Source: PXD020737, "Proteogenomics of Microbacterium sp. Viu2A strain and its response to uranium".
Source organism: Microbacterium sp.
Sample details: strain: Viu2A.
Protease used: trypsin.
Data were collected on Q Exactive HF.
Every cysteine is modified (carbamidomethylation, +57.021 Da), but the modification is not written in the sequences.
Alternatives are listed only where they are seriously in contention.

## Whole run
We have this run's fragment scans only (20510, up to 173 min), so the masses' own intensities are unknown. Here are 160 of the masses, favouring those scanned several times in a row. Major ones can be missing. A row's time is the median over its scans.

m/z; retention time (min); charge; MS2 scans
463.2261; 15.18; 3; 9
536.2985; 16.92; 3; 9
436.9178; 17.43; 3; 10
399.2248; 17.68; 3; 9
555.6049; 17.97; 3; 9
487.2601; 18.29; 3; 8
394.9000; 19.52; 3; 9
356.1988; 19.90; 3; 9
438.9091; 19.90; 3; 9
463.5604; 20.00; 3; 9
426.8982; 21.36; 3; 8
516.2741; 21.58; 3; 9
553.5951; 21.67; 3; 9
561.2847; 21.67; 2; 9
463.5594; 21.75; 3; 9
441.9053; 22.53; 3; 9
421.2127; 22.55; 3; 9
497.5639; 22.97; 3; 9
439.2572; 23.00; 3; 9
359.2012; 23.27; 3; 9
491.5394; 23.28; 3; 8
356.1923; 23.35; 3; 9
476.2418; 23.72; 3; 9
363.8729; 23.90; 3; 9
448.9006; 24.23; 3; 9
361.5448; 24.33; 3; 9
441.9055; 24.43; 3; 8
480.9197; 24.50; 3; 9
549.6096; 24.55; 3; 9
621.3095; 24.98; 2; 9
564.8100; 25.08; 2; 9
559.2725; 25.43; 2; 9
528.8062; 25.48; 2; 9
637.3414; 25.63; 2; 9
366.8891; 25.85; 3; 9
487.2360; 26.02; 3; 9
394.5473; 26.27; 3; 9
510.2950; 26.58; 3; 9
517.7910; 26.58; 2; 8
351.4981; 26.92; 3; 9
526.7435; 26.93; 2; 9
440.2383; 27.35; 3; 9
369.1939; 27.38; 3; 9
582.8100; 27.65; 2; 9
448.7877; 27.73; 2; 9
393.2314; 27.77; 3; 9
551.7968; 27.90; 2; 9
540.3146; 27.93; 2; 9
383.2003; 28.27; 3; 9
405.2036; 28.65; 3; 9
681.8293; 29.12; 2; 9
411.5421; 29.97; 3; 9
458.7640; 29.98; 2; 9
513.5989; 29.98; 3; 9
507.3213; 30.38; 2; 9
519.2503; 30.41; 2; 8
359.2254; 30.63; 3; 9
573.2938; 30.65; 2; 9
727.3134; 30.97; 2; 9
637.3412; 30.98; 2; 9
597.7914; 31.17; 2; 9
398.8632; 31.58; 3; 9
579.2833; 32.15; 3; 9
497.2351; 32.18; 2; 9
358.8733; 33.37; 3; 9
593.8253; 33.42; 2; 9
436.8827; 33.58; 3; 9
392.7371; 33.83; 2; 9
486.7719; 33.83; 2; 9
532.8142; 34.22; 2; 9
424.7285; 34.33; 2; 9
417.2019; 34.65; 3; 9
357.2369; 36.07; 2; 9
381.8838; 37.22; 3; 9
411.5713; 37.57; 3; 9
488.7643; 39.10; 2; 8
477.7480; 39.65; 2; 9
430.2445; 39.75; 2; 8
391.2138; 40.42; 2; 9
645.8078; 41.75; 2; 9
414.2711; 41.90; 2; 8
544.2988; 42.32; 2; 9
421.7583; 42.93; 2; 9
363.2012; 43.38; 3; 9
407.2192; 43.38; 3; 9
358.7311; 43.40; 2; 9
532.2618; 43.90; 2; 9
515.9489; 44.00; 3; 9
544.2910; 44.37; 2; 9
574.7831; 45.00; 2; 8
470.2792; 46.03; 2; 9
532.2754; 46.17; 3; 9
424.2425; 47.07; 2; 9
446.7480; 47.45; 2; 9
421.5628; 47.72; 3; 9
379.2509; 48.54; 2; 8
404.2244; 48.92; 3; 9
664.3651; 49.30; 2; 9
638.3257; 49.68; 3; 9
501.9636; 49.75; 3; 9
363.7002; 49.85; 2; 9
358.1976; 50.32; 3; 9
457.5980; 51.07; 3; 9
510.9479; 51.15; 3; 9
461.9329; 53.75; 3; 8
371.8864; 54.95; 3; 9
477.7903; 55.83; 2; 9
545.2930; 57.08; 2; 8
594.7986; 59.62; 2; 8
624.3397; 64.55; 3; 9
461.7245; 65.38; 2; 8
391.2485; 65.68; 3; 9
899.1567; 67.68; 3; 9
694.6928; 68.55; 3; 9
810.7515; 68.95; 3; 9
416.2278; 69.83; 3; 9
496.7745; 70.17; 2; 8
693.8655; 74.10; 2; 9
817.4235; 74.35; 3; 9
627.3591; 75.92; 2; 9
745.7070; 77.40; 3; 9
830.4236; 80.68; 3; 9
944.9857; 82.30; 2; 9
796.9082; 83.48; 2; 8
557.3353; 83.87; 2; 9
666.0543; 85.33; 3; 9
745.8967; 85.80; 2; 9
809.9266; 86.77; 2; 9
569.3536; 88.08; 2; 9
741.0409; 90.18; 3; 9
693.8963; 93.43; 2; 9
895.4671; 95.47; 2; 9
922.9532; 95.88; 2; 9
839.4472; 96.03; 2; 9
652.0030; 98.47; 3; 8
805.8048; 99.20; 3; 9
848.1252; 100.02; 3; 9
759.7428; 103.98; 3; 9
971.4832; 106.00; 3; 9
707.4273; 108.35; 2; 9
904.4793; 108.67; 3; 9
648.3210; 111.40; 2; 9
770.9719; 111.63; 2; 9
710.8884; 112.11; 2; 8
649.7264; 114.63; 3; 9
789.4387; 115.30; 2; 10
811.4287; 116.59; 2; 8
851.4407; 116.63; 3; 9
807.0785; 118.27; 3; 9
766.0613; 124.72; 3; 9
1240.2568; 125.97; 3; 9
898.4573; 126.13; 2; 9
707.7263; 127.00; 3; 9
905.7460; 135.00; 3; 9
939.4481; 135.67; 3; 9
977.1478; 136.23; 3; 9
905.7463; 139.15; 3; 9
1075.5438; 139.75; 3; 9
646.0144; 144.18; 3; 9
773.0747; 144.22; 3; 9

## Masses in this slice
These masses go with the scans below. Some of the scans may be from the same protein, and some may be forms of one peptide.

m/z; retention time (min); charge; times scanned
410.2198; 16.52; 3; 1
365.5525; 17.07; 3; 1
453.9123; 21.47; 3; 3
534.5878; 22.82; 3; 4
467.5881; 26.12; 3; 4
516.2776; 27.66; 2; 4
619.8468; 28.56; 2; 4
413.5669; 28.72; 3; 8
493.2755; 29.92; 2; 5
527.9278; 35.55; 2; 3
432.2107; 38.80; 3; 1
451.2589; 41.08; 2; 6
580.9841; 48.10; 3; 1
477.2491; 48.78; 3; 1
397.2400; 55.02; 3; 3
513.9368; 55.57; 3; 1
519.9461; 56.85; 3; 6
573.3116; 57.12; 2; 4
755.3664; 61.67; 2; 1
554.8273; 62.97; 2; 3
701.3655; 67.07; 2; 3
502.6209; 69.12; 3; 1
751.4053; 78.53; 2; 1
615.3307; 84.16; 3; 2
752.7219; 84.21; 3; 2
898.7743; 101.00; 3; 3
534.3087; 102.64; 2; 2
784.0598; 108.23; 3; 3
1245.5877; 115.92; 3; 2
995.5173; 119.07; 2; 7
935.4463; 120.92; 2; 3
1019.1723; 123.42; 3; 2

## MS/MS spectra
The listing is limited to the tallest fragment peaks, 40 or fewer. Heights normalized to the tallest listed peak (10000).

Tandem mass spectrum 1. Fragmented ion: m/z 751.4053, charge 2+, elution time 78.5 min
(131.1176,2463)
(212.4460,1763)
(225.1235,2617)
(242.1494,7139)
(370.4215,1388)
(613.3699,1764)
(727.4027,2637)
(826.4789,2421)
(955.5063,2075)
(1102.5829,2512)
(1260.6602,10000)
Match: LQGTFEVNPELVR
Est. probability: 99%
Peak identities: 225.1235 b_2-NH3 | 242.1494 b_2 | 613.3699 y_5 | 727.4027 y_6 | 826.4789 y_7 | 955.5063 y_8 | 1102.5829 y_9 | 1260.6602 y_11

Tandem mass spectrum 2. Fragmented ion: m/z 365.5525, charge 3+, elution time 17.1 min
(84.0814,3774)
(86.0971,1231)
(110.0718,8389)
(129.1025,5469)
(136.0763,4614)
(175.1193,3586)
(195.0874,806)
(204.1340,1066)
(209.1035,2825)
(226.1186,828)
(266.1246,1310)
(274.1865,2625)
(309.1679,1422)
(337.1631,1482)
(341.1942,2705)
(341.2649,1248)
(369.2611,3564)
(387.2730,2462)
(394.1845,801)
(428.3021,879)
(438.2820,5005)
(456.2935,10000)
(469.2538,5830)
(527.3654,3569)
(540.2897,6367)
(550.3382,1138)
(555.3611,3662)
Match: RLVSVAGAHGK
Est. probability: 99%
Peak identities: 84.0814 K-NH3 immonium | 86.0971 L/I immonium | 110.0718 H immonium | 129.1025 y_1-H2O | 195.0874 int(HG) | 204.1340 y_2 | 209.1035 int(AH) | 266.1246 int(GAH) | 337.1631 int(AGAH) | 341.1942 y_3 | 341.2649 a_3 | 369.2611 b_3 | 428.3021 a_4 | 438.2820 b_4-H2O | 456.2935 b_4 | 469.2538 y_5 | 527.3654 a_5 | 540.2897 y_6 | 555.3611 b_5

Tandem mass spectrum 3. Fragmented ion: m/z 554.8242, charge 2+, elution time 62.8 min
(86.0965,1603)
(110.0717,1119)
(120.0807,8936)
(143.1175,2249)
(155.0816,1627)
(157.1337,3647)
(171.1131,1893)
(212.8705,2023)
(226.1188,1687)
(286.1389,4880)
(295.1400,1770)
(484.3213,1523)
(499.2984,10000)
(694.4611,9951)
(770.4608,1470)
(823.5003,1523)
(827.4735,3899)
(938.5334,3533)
Match: VADEPIVLPR
Est. probability: 90%
Peak identities: 86.0965 L/I immonium | 143.1175 a_2 | 171.1131 b_2 | 286.1389 b_3 | 484.3213 y_4 | 694.4611 y_6 | 823.5003 y_7 | 938.5334 y_8

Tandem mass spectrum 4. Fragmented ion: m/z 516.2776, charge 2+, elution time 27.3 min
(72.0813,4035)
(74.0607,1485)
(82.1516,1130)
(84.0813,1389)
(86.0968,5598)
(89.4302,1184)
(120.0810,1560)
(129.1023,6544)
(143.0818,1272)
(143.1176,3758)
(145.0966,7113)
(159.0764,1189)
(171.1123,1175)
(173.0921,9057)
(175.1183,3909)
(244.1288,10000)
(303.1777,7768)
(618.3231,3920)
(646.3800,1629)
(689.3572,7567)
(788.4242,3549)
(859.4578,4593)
Match: TAAVASIDQR
Est. probability: 99%
Peak identities: 72.0813 V immonium | 74.0607 a_1 | 86.0968 L/I immonium | 143.0818 int(AA) | 143.1176 int(AV-CO) | 145.0966 a_2 | 159.0764 int(AS) | 171.1123 int(AV) | 173.0921 b_2 | 175.1183 y_1 | 244.1288 b_3 | 303.1777 y_2 | 618.3231 y_5 | 689.3572 y_6 | 788.4242 y_7 | 859.4578 y_8

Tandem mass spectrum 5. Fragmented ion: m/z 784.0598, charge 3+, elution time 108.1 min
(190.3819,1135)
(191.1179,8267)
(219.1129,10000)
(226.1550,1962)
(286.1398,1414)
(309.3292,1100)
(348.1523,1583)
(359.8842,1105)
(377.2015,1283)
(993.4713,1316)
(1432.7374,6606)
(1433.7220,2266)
Match: FAEWGVEVPKTLDEMGALTEK
Est. probability: 90%
Peak identities: 191.1179 a_2 | 219.1129 b_2 | 226.1550 int(PK) | 286.1398 int(GVE) | 348.1523 b_3 | 377.2015 y_3 | 993.4713 y_9 | 1432.7374 y_13

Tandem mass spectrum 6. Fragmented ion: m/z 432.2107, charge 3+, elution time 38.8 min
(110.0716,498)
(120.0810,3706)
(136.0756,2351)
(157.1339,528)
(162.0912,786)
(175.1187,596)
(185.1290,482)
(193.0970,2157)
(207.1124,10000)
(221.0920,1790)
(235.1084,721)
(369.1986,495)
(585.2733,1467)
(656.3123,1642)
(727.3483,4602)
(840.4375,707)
Match: SFGYIAASEHGR
Est. probability: 99%
Peak identities: 110.0716 H immonium | 120.0810 F immonium | 136.0756 Y immonium | 157.1339 int(IA-CO) | 175.1187 y_1 | 185.1290 int(IA) | 193.0970 int(GY-CO) | 207.1124 a_2 | 221.0920 int(GY) | 235.1084 b_2 | 369.1986 y_3 | 585.2733 y_5 | 656.3123 y_6 | 727.3483 y_7 | 840.4375 y_8

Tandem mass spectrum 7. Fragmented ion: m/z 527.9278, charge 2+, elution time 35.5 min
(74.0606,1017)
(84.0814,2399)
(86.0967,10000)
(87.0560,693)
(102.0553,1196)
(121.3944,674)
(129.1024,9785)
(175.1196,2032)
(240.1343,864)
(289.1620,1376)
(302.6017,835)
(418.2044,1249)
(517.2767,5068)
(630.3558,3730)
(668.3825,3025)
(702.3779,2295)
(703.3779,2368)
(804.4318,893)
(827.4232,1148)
Match: no peptide assigned

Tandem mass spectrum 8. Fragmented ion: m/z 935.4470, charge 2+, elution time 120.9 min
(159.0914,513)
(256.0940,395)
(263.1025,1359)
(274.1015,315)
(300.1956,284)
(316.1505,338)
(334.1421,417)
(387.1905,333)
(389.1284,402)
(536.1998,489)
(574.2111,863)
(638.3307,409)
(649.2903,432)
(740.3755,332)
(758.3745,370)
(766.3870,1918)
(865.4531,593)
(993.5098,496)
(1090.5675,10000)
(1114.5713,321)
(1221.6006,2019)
Match: FDASDLMPGAVGAGTFWK
Est. probability: 99%
Peak identities: 159.0914 W immonium | 256.0940 int(DAS-H2O) | 263.1025 b_2 | 274.1015 int(DAS) | 316.1505 int(SDL) | 334.1421 b_3 | 387.1905 int(ASDL) | 389.1284 int(DASD) | 536.1998 b_5 | 638.3307 y_5 | 649.2903 b_6 | 766.3870 y_7 | 865.4531 y_8 | 993.5098 y_10 | 1090.5675 y_11 | 1221.6006 y_12

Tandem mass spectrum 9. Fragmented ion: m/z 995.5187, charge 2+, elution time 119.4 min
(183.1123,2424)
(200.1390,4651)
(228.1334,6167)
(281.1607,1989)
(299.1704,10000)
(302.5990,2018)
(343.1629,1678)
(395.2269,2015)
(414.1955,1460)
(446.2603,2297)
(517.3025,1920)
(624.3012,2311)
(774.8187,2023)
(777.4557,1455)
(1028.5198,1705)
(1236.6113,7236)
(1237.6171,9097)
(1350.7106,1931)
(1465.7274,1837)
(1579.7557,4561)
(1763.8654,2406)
Match: unassigned

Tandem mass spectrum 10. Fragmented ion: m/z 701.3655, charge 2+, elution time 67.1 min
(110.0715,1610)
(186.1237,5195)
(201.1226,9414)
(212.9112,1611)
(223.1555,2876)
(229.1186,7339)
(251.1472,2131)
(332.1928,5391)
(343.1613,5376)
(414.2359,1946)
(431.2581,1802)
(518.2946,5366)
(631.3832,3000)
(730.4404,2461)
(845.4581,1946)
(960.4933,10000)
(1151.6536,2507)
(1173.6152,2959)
Match: VENVDDVLSVGQK
Est. probability: 99%
Peak identities: 201.1226 a_2 | 229.1186 b_2 | 332.1928 y_3 | 343.1613 b_3 | 414.2359 y_4-NH3 | 431.2581 y_4 | 518.2946 y_5 | 631.3832 y_6 | 730.4404 y_7 | 845.4581 y_8 | 960.4933 y_9 | 1173.6152 y_11

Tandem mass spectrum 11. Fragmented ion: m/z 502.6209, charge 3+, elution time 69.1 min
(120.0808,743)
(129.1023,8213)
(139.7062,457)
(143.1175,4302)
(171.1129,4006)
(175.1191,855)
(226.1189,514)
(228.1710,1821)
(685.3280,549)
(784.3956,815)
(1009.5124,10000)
Match: VAVVKPQVSFFER
Est. probability: 99%
Peak identities: 120.0808 F immonium | 143.1175 a_2 | 171.1129 b_2 | 175.1191 y_1 | 226.1189 y_3++ | 228.1710 int(VK) | 685.3280 y_5 | 784.3956 y_6 | 1009.5124 y_8

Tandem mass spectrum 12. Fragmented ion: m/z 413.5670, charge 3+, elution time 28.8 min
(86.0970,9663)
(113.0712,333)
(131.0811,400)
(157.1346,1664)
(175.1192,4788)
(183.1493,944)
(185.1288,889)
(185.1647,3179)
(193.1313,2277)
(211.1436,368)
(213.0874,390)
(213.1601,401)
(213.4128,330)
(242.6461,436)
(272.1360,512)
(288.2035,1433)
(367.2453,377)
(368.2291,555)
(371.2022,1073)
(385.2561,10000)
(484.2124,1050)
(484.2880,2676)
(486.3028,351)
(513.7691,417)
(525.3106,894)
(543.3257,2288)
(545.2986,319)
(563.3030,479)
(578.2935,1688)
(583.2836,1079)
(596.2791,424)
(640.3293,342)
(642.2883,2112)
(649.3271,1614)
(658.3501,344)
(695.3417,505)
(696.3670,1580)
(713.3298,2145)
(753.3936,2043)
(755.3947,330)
Match: LVRDPDGTPIR
Est. probability: 99%
Peak identities: 86.0970 L/I immonium | 175.1192 y_1 | 183.1493 int(PI-CO) | 185.1647 a_2 | 193.1313 y_3++ | 211.1436 int(PI) | 213.0874 int(DP) | 213.1601 b_2 | 242.6461 b_4++ | 272.1360 int(RD) | 288.2035 y_2 | 367.2453 y_3-H2O | 368.2291 y_3-NH3 | 371.2022 int(VRD) | 385.2561 y_3 | 484.2124 int(RDPD) | 484.2880 b_4 | 486.3028 y_4 | 513.7691 y_9++ | 525.3106 y_5-H2O | 543.3257 y_5 | 563.3030 y_10++ | 658.3501 y_6 | 696.3670 b_6 | 753.3936 b_7 | 755.3947 y_7

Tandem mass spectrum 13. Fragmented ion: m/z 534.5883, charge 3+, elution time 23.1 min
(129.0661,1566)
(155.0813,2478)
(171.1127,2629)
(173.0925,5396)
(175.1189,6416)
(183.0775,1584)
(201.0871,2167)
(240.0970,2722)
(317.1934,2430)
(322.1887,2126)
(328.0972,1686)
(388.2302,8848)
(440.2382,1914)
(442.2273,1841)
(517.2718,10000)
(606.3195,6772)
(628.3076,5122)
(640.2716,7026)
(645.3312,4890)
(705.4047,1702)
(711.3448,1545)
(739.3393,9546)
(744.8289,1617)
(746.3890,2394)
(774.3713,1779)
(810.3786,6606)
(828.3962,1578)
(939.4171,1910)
Match: EAGDREVAEQEAAAR
Est. probability: 99%
Peak identities: 129.0661 int(AG) | 171.1127 int(VA) | 173.0925 a_2 | 175.1189 y_1 | 183.0775 b_2-H2O | 201.0871 b_2 | 240.0970 b_3-H2O | 317.1934 y_3 | 388.2302 y_4 | 517.2718 y_5 | 628.3076 y_6-NH3 | 640.2716 b_6-H2O | 645.3312 y_6 | 739.3393 b_7-H2O | 774.3713 y_7 | 810.3786 b_8-H2O | 939.4171 b_9-H2O

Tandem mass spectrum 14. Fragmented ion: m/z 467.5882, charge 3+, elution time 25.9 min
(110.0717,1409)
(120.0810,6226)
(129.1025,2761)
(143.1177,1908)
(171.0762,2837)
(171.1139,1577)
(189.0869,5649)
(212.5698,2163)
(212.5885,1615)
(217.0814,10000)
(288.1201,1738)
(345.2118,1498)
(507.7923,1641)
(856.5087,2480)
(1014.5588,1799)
Match: TDAVGTGANRLPTK
Est. probability: 90%
Peak identities: 129.1025 y_1-H2O | 143.1177 int(AV-CO) | 171.1139 int(AV) | 189.0869 a_2 | 217.0814 b_2 | 288.1201 b_3 | 345.2118 y_3 | 507.7923 y_10++ | 856.5087 y_8 | 1014.5588 y_10

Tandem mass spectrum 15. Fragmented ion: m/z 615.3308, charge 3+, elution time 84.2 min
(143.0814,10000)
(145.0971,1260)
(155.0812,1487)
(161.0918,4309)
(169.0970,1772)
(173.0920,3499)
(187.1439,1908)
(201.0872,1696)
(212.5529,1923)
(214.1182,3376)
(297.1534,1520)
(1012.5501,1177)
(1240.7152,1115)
Match: AAATIDALREKLETAEAA
Est. probability: 60%
Peak identities: 143.0814 b_2 | 145.0971 int(AT-CO) | 155.0812 int(AT-H2O) | 161.0918 y_2 | 173.0920 int(AT) | 201.0872 int(AE) | 214.1182 b_3 | 297.1534 b_4-H2O | 1012.5501 b_10

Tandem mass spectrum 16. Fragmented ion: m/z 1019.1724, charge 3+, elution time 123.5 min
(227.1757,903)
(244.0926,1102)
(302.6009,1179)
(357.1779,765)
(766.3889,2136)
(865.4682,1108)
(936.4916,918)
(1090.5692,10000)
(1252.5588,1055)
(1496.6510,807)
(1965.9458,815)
Match: ILQDPNTTFRFDASDLMPGAVGAGTFWK
Est. probability: 60%
Peak identities: 227.1757 b_2 | 244.0926 int(QD) | 357.1779 int(LQD) | 766.3889 y_7 | 936.4916 y_9 | 1090.5692 y_11 | 1965.9458 b_17

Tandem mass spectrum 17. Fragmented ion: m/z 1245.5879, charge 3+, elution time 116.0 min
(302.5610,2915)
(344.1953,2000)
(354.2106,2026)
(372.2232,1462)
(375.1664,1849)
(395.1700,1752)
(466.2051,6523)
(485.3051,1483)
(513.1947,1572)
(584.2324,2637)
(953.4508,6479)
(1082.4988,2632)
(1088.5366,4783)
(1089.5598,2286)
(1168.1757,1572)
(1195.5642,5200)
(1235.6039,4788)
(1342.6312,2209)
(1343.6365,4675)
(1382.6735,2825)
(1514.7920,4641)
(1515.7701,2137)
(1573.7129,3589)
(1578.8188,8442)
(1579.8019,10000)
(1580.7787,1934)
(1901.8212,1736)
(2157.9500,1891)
Match: AGHEAPYNIELFSGSPDDANAPVFFNGAM(+15.99)DVLQPK
Est. probability: 90%
Peak identities: 344.1953 int(PVF) | 354.2106 y_3-H2O | 372.2232 y_3 | 375.1664 int(PYN) | 395.1700 b_4 | 466.2051 b_5 | 485.3051 y_4 | 513.1947 int(PDDAN) | 584.2324 int(PDDANA) | 953.4508 b_9 | 1082.4988 b_10 | 1088.5366 y_10 | 1195.5642 b_11 | 1235.6039 y_11 | 1342.6312 b_12 | 1382.6735 y_12 | 1514.7920 y_14-CH4SO | 1573.7129 b_15 | 1578.8188 y_14

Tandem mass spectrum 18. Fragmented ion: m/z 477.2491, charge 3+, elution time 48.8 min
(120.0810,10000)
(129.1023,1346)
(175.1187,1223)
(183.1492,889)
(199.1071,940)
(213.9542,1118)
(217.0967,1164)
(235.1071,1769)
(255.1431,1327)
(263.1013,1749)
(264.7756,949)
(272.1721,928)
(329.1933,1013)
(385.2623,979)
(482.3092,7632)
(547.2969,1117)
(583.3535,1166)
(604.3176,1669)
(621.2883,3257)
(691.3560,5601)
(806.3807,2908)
Match: KYDVDPETPLPR
Est. probability: 99%
Peak identities: 175.1187 y_1 | 255.1431 y_2-NH3 | 272.1721 y_2 | 482.3092 y_4 | 583.3535 y_5 | 621.2883 b_5
Likely also present: FDSGAFGPR, 2+, precursor 477.23. Ions: 263.1013 b_2 | 329.1933 y_3 | 547.2969 y_5 | 604.3176 y_6 | 691.3560 y_7 | 806.3807 y_8

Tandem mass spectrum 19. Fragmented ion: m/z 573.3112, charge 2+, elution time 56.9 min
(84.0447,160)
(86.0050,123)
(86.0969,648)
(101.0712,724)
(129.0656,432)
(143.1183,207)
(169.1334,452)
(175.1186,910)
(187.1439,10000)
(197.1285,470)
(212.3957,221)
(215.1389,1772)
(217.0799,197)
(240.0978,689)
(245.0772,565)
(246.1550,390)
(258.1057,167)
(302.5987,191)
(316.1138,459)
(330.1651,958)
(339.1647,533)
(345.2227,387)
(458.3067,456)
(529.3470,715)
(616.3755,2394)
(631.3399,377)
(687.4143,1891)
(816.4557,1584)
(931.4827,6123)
Match: TLDEASALVAR
Est. probability: 99%
Peak identities: 84.0447 E-H2O immonium | 86.0969 L/I immonium | 175.1186 y_1 | 187.1439 a_2 | 197.1285 b_2-H2O | 215.1389 b_2 | 217.0799 int(DE-CO) | 245.0772 int(DE) | 246.1550 y_2 | 316.1138 int(DEA) | 330.1651 b_3 | 345.2227 y_3 | 458.3067 y_4 | 529.3470 y_5 | 616.3755 y_6 | 687.4143 y_7 | 816.4557 y_8 | 931.4827 y_9

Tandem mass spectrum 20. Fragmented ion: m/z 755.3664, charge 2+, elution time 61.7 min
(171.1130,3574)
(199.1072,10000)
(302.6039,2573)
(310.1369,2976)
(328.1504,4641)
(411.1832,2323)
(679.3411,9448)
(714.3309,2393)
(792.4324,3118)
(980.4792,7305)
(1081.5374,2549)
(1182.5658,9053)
Match: TPETTGMIGAEQFK
Est. probability: 90%
Peak identities: 171.1130 a_2 | 199.1072 b_2 | 310.1369 b_3-H2O | 328.1504 b_3 | 411.1832 b_4-H2O | 679.3411 y_6 | 792.4324 y_7 | 980.4792 y_9 | 1081.5374 y_10 | 1182.5658 y_11

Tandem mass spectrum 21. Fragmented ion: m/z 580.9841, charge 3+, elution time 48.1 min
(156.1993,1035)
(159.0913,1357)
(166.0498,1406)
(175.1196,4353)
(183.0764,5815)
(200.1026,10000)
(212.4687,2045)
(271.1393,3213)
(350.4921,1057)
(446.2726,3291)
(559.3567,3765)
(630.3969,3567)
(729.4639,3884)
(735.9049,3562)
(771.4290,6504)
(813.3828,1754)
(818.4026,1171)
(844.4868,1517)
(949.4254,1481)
Match: AQAVALYGDKAVPANPR
Est. probability: 60%
Peak identities: 175.1196 y_1 | 183.0764 b_2-NH3 | 200.1026 b_2 | 271.1393 b_3 | 735.9049 y_14++ | 771.4290 y_15++

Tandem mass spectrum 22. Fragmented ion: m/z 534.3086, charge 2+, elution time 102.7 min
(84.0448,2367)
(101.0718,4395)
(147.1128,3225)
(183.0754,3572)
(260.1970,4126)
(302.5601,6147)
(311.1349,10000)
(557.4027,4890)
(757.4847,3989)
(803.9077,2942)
Match: (-17.03)-QAQEALAILK
Est. probability: 99%
Peak identities: 84.0448 a_1 | 101.0718 Q immonium | 147.1128 y_1 | 183.0754 b_2 | 260.1970 y_2 | 311.1349 b_3 | 557.4027 y_5 | 757.4847 y_7

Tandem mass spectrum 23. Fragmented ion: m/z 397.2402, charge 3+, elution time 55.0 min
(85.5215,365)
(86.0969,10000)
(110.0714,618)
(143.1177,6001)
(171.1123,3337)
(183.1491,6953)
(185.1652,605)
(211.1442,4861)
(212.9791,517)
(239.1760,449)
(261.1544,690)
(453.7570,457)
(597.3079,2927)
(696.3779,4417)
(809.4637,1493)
Match: GLLPLVAQHGGK
Est. probability: 99%
Peak identities: 86.0969 L/I immonium | 110.0714 H immonium | 143.1177 a_2 | 171.1123 b_2 | 183.1491 int(LP-CO) | 211.1442 int(LP) | 261.1544 y_3 | 453.7570 y_9++ | 597.3079 y_6 | 696.3779 y_7 | 809.4637 y_8

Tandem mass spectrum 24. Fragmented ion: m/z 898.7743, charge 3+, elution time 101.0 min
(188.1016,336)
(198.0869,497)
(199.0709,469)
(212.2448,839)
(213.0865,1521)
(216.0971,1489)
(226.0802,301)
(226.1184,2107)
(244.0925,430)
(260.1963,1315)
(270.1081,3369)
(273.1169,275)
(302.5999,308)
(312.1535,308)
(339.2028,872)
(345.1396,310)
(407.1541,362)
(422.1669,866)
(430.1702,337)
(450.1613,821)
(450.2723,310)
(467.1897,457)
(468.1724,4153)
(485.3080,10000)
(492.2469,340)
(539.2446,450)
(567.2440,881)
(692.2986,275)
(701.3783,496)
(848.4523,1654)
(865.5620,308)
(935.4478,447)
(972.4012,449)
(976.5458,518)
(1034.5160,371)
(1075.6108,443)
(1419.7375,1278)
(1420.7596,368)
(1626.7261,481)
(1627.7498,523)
Match: QSGPDVYDQWVTNEVKFTDPQIK
Est. probability: 90%
Peak identities: 188.1016 a_2 | 198.0869 b_2-H2O | 199.0709 b_2-NH3 | 213.0865 int(PD) | 216.0971 b_2 | 226.1184 int(PQ) | 244.0925 int(DQ) | 260.1963 y_2 | 270.1081 int(GPD) | 273.1169 b_3 | 312.1535 int(PDV) | 339.2028 int(PQI) | 345.1396 int(TNE) | 407.1541 int(YDQ) | 430.1702 int(DQW) | 467.1897 b_5-H2O | 468.1724 b_5-NH3 | 485.3080 y_4 | 492.2469 int(KFTD) | 567.2440 b_6-NH3 | 701.3783 y_6 | 848.4523 y_7 | 972.4012 b_9-H2O | 976.5458 y_8 | 1075.6108 y_9 | 1419.7375 y_12

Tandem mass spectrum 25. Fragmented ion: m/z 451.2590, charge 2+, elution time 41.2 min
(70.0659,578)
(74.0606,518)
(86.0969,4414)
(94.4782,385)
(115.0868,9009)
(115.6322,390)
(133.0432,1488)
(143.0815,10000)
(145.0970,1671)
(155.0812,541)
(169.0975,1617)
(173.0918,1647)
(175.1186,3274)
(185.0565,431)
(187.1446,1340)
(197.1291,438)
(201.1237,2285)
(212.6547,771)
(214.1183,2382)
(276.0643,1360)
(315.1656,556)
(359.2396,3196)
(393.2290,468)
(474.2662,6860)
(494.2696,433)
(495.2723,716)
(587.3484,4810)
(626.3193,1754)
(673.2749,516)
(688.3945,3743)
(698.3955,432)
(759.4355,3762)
Match: AAATIDALR
Est. probability: 99%
Peak identities: 74.0606 T immonium | 86.0969 L/I immonium | 115.0868 a_2 | 143.0815 b_2 | 145.0970 int(AT-CO) | 155.0812 int(AT-H2O) | 173.0918 int(AT) | 175.1186 y_1 | 214.1183 b_3 | 315.1656 b_4 | 359.2396 y_3 | 474.2662 y_4 | 587.3484 y_5 | 688.3945 y_6 | 759.4355 y_7

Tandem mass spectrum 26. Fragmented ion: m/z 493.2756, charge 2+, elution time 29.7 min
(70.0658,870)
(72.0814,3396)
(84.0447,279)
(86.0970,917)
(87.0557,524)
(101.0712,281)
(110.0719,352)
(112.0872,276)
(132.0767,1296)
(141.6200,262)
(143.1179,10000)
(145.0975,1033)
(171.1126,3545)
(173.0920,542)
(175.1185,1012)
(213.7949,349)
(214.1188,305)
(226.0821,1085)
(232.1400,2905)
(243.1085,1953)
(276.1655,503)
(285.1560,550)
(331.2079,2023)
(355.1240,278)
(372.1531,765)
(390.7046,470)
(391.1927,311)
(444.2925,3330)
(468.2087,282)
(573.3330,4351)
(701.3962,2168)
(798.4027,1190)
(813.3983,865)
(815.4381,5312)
Match: AVNQELVGR
Est. probability: 99%
Peak identities: 72.0814 V immonium | 84.0447 E-H2O immonium | 86.0970 L/I immonium | 87.0557 N immonium | 101.0712 Q immonium | 112.0872 R-NH3 immonium | 143.1179 a_2 | 171.1126 b_2 | 175.1185 y_1 | 214.1188 int(VN) | 232.1400 y_2 | 243.1085 int(NQ) | 285.1560 b_3 | 331.2079 y_3 | 372.1531 int(NQE) | 444.2925 y_4 | 573.3330 y_5 | 701.3962 y_6 | 798.4027 y_7-NH3 | 815.4381 y_7

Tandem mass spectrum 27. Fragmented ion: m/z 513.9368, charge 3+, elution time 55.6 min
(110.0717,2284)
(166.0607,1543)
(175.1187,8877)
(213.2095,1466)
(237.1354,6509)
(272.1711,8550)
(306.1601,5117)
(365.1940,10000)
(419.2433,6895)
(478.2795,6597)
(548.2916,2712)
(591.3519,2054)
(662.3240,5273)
Match: VHQILEGTNEIMR
Est. probability: 99%
Peak identities: 110.0717 H immonium | 175.1187 y_1 | 237.1354 b_2 | 306.1601 y_2 | 365.1940 b_3 | 419.2433 y_3 | 478.2795 b_4 | 548.2916 y_4 | 591.3519 b_5 | 662.3240 y_5

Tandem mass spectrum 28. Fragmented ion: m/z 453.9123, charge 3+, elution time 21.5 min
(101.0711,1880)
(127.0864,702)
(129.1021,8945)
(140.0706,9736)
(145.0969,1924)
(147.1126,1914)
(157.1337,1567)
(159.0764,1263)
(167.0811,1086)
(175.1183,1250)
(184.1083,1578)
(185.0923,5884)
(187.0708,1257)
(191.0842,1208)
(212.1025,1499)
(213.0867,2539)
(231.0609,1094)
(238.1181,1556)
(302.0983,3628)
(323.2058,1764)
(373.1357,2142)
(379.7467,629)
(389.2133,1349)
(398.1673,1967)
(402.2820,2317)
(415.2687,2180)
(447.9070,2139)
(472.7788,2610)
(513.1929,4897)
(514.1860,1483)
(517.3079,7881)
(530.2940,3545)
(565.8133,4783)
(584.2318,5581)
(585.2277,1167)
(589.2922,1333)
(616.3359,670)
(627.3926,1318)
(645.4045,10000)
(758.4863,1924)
Match: QTADDAIKDRVK
Est. probability: 99%
Peak identities: 101.0711 a_1 | 129.1021 y_1-H2O | 147.1126 y_1 | 159.0764 int(AD-CO) | 187.0708 int(AD) | 212.1025 b_2-H2O | 213.0867 b_2-NH3 | 231.0609 int(DD) | 302.0983 int(ADD) | 323.2058 y_5++ | 373.1357 int(ADDA) | 379.7467 y_6++ | 398.1673 b_4-H2O | 402.2820 y_3 | 415.2687 y_7++ | 447.9070 precursor-H2O+++ | 472.7788 y_8++ | 513.1929 b_5-H2O | 517.3079 y_4 | 530.2940 y_9++ | 565.8133 y_10++ | 584.2318 b_6-H2O | 616.3359 y_11++ | 627.3926 y_5-H2O | 645.4045 y_5 | 758.4863 y_6

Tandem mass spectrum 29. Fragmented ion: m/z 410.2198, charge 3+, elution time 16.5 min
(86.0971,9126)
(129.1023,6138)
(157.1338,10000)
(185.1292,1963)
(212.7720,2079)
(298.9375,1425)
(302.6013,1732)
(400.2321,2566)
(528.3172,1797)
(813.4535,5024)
Match: AIACGEVKPQR
Est. probability: 90%
Peak identities: 86.0971 L/I immonium | 157.1338 a_2 | 185.1292 b_2 | 400.2321 y_3 | 528.3172 y_4 | 813.4535 y_7

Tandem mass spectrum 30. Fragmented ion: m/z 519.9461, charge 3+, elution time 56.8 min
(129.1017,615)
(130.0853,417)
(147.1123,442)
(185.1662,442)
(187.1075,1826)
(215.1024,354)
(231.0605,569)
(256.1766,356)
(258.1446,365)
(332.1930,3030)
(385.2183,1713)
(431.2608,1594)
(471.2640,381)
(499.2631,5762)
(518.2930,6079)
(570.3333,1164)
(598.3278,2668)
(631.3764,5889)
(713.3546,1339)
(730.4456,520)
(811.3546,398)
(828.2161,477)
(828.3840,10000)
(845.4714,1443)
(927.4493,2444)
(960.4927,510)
Against scan 10, this peptide measures about 156.10 Da heavier. Recurring here: scan 10's y_3, y_4, y_5, y_6, y_7, y_8 and y_9. Moved by the same mass: that scan's b_2 to 385.2183 (b_3 here), b_3 to 499.2631 (b_4 here).
Match: RVENVDDVLSVGQK
Est. probability: 99%
Peak identities: 129.1017 y_1-H2O | 130.0853 y_1-NH3 | 147.1123 y_1 | 187.1075 int(SV) | 215.1024 int(VD) | 231.0605 int(DD) | 256.1766 b_2 | 258.1446 y_2-NH3 | 332.1930 y_3 | 385.2183 b_3 | 431.2608 y_4 | 471.2640 a_4 | 499.2631 b_4 | 518.2930 y_5 | 570.3333 a_5 | 598.3278 b_5 | 631.3764 y_6 | 713.3546 b_6 | 730.4456 y_7 | 811.3546 b_7-NH3 | 828.3840 b_7 | 845.4714 y_8 | 927.4493 b_8 | 960.4927 y_9

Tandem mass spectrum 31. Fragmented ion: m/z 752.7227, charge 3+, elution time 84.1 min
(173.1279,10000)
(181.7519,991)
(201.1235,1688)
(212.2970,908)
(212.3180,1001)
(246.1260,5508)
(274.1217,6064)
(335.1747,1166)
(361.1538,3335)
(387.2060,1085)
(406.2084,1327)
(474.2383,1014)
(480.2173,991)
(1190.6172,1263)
Match: TVCLIPSSAHGTNAASAVLAGMK
Est. probability: 90%
Peak identities: 173.1279 a_2 | 201.1235 b_2 | 246.1260 int(CL-CO) | 274.1217 int(CL) | 335.1747 y_3 | 361.1538 b_3 | 387.2060 int(CLI) | 406.2084 y_4 | 474.2383 b_4 | 480.2173 int(PSSAH) | 1190.6172 y_13

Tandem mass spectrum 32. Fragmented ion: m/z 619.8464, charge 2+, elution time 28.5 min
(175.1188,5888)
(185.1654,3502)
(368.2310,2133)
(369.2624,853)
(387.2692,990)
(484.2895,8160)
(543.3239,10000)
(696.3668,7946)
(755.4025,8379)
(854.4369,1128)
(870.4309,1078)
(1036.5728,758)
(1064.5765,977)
The same neutral mass as scan 12, in a different charge state and at about the same time. Shared peaks include that scan's b_4, b_6, y_1, y_5 and y_7.
Match: LVRDPDGTPIR
Est. probability: 99%
Peak identities: 175.1188 y_1 | 185.1654 a_2 | 368.2310 y_3-NH3 | 369.2624 b_3 | 484.2895 b_4 | 543.3239 y_5 | 696.3668 b_6 | 755.4025 y_7 | 854.4369 b_8 | 870.4309 y_8 | 1036.5728 a_10 | 1064.5765 b_10

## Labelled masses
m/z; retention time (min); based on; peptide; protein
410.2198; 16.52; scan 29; AIACGEVKPQR; Type I restriction enzyme HsdR N-terminal domain-containing protein (A0AAJ5VBS8)
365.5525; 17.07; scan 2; RLVSVAGAHGK; murC
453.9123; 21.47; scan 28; QTADDAIKDRVK; pnp
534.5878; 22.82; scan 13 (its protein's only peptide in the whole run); EAGDREVAEQEAAAR; SbsA Ig-like domain-containing protein (A0A4Y4BA20) (rests on one peptide)
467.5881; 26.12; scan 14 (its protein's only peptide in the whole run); TDAVGTGANRLPTK; BCCT family transporter (A0AAD3X071) (rests on one peptide)
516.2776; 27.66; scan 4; TAAVASIDQR; Glycosyltransferase family 2 protein (A0AAD3X5U6)
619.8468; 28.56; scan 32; LVRDPDGTPIR; Cytochrome bc1 complex Rieske iron-sulfur subunit (A0AAD3X840)
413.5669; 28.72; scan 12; LVRDPDGTPIR; Cytochrome bc1 complex Rieske iron-sulfur subunit (A0AAD3X840)
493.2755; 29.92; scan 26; AVNQELVGR; UPF0336 protein F6W70_03100 (A0AAD3X3A7)
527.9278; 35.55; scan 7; not assigned; -
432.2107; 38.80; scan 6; SFGYIAASEHGR; gcvP
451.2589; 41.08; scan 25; AAATIDALR; rplJ
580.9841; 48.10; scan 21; AQAVALYGDKAVPANPR (uncertain); a variant or close relative of DNA topoisomerase 1 (A0A4Y4B4J7), if the peptide is right
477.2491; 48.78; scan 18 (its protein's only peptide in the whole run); KYDVDPETPLPR; CYTH domain-containing protein (A0ACD4BA44) (rests on one peptide)
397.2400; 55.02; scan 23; GLLPLVAQHGGK; AAA family ATPase (A0A4Y4B258)
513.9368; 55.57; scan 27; VHQILEGTNEIMR; Acyl-CoA dehydrogenase family protein (A0AAJ6AML4)
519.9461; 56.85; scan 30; RVENVDDVLSVGQK; pnp
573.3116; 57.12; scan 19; TLDEASALVAR; paaZ
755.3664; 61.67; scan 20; TPETTGMIGAEQFK; serA
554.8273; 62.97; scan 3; VADEPIVLPR; Glycosyltransferase family 2 protein (A0AAD3X5U6)
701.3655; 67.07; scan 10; VENVDDVLSVGQK; pnp
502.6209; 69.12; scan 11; VAVVKPQVSFFER; pyrF
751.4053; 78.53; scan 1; LQGTFEVNPELVR; AAA family ATPase (A0A4Y4B258)
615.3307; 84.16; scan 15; AAATIDALREKLETAEAA (uncertain); rplJ, if the peptide is right
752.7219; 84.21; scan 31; TVCLIPSSAHGTNAASAVLAGMK; gcvP
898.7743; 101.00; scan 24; QSGPDVYDQWVTNEVKFTDPQIK; Extracellular solute-binding protein (A0AAJ5V9D1)
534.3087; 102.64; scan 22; (-17.03)-QAQEALAILK; rplV
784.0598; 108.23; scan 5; FAEWGVEVPKTLDEMGALTEK; a variant or close relative of Extracellular solute-binding protein (A0AAJ5V9D1)
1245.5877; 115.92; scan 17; AGHEAPYNIELFSGSPDDANAPVFFNGAM(+15.99)DVLQPK; xylF
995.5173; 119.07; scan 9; not assigned; -
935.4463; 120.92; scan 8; FDASDLMPGAVGAGTFWK; Extracellular solute-binding protein (A0AAJ5V9D1)
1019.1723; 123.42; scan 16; ILQDPNTTFRFDASDLMPGAVGAGTFWK (uncertain); Extracellular solute-binding protein (A0AAJ5V9D1), if the peptide is right

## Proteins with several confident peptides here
- Scans 1 and 23: 2 peptides of AAA family ATPase (MLI01_05910, A0A4Y4B258, Microbacterium maritypicum). These scans cover residues 162-174 and 1148-1159 of its 1239 residues.
- Scans 3 and 4: 2 peptides of Glycosyltransferase family 2 protein (F6W70_05895, A0AAD3X5U6, Microbacterium maritypicum). These scans cover residues 849-858 and 931-940 of its 1004 residues.
- Scans 5, 8 and 24: 3 peptides of Extracellular solute-binding protein (PWF71_13310, A0AAJ5V9D1, Microbacterium maritypicum) or of its close relatives. Scan 16 may belong here too.
- Scans 6 and 31: 2 peptides of Glycine dehydrogenase (decarboxylating) (gcvP, A0AAJ5SK22, Microbacterium maritypicum). These scans cover residues 472-483 and 617-639 of its 985 residues.
- Scans 10, 28 and 30: 3 peptides of Polyribonucleotide nucleotidyltransferase (pnp, A0A4Y4B6L8, Microbacterium maritypicum). These scans cover residues 303-314 and 708-721 of its 758 residues.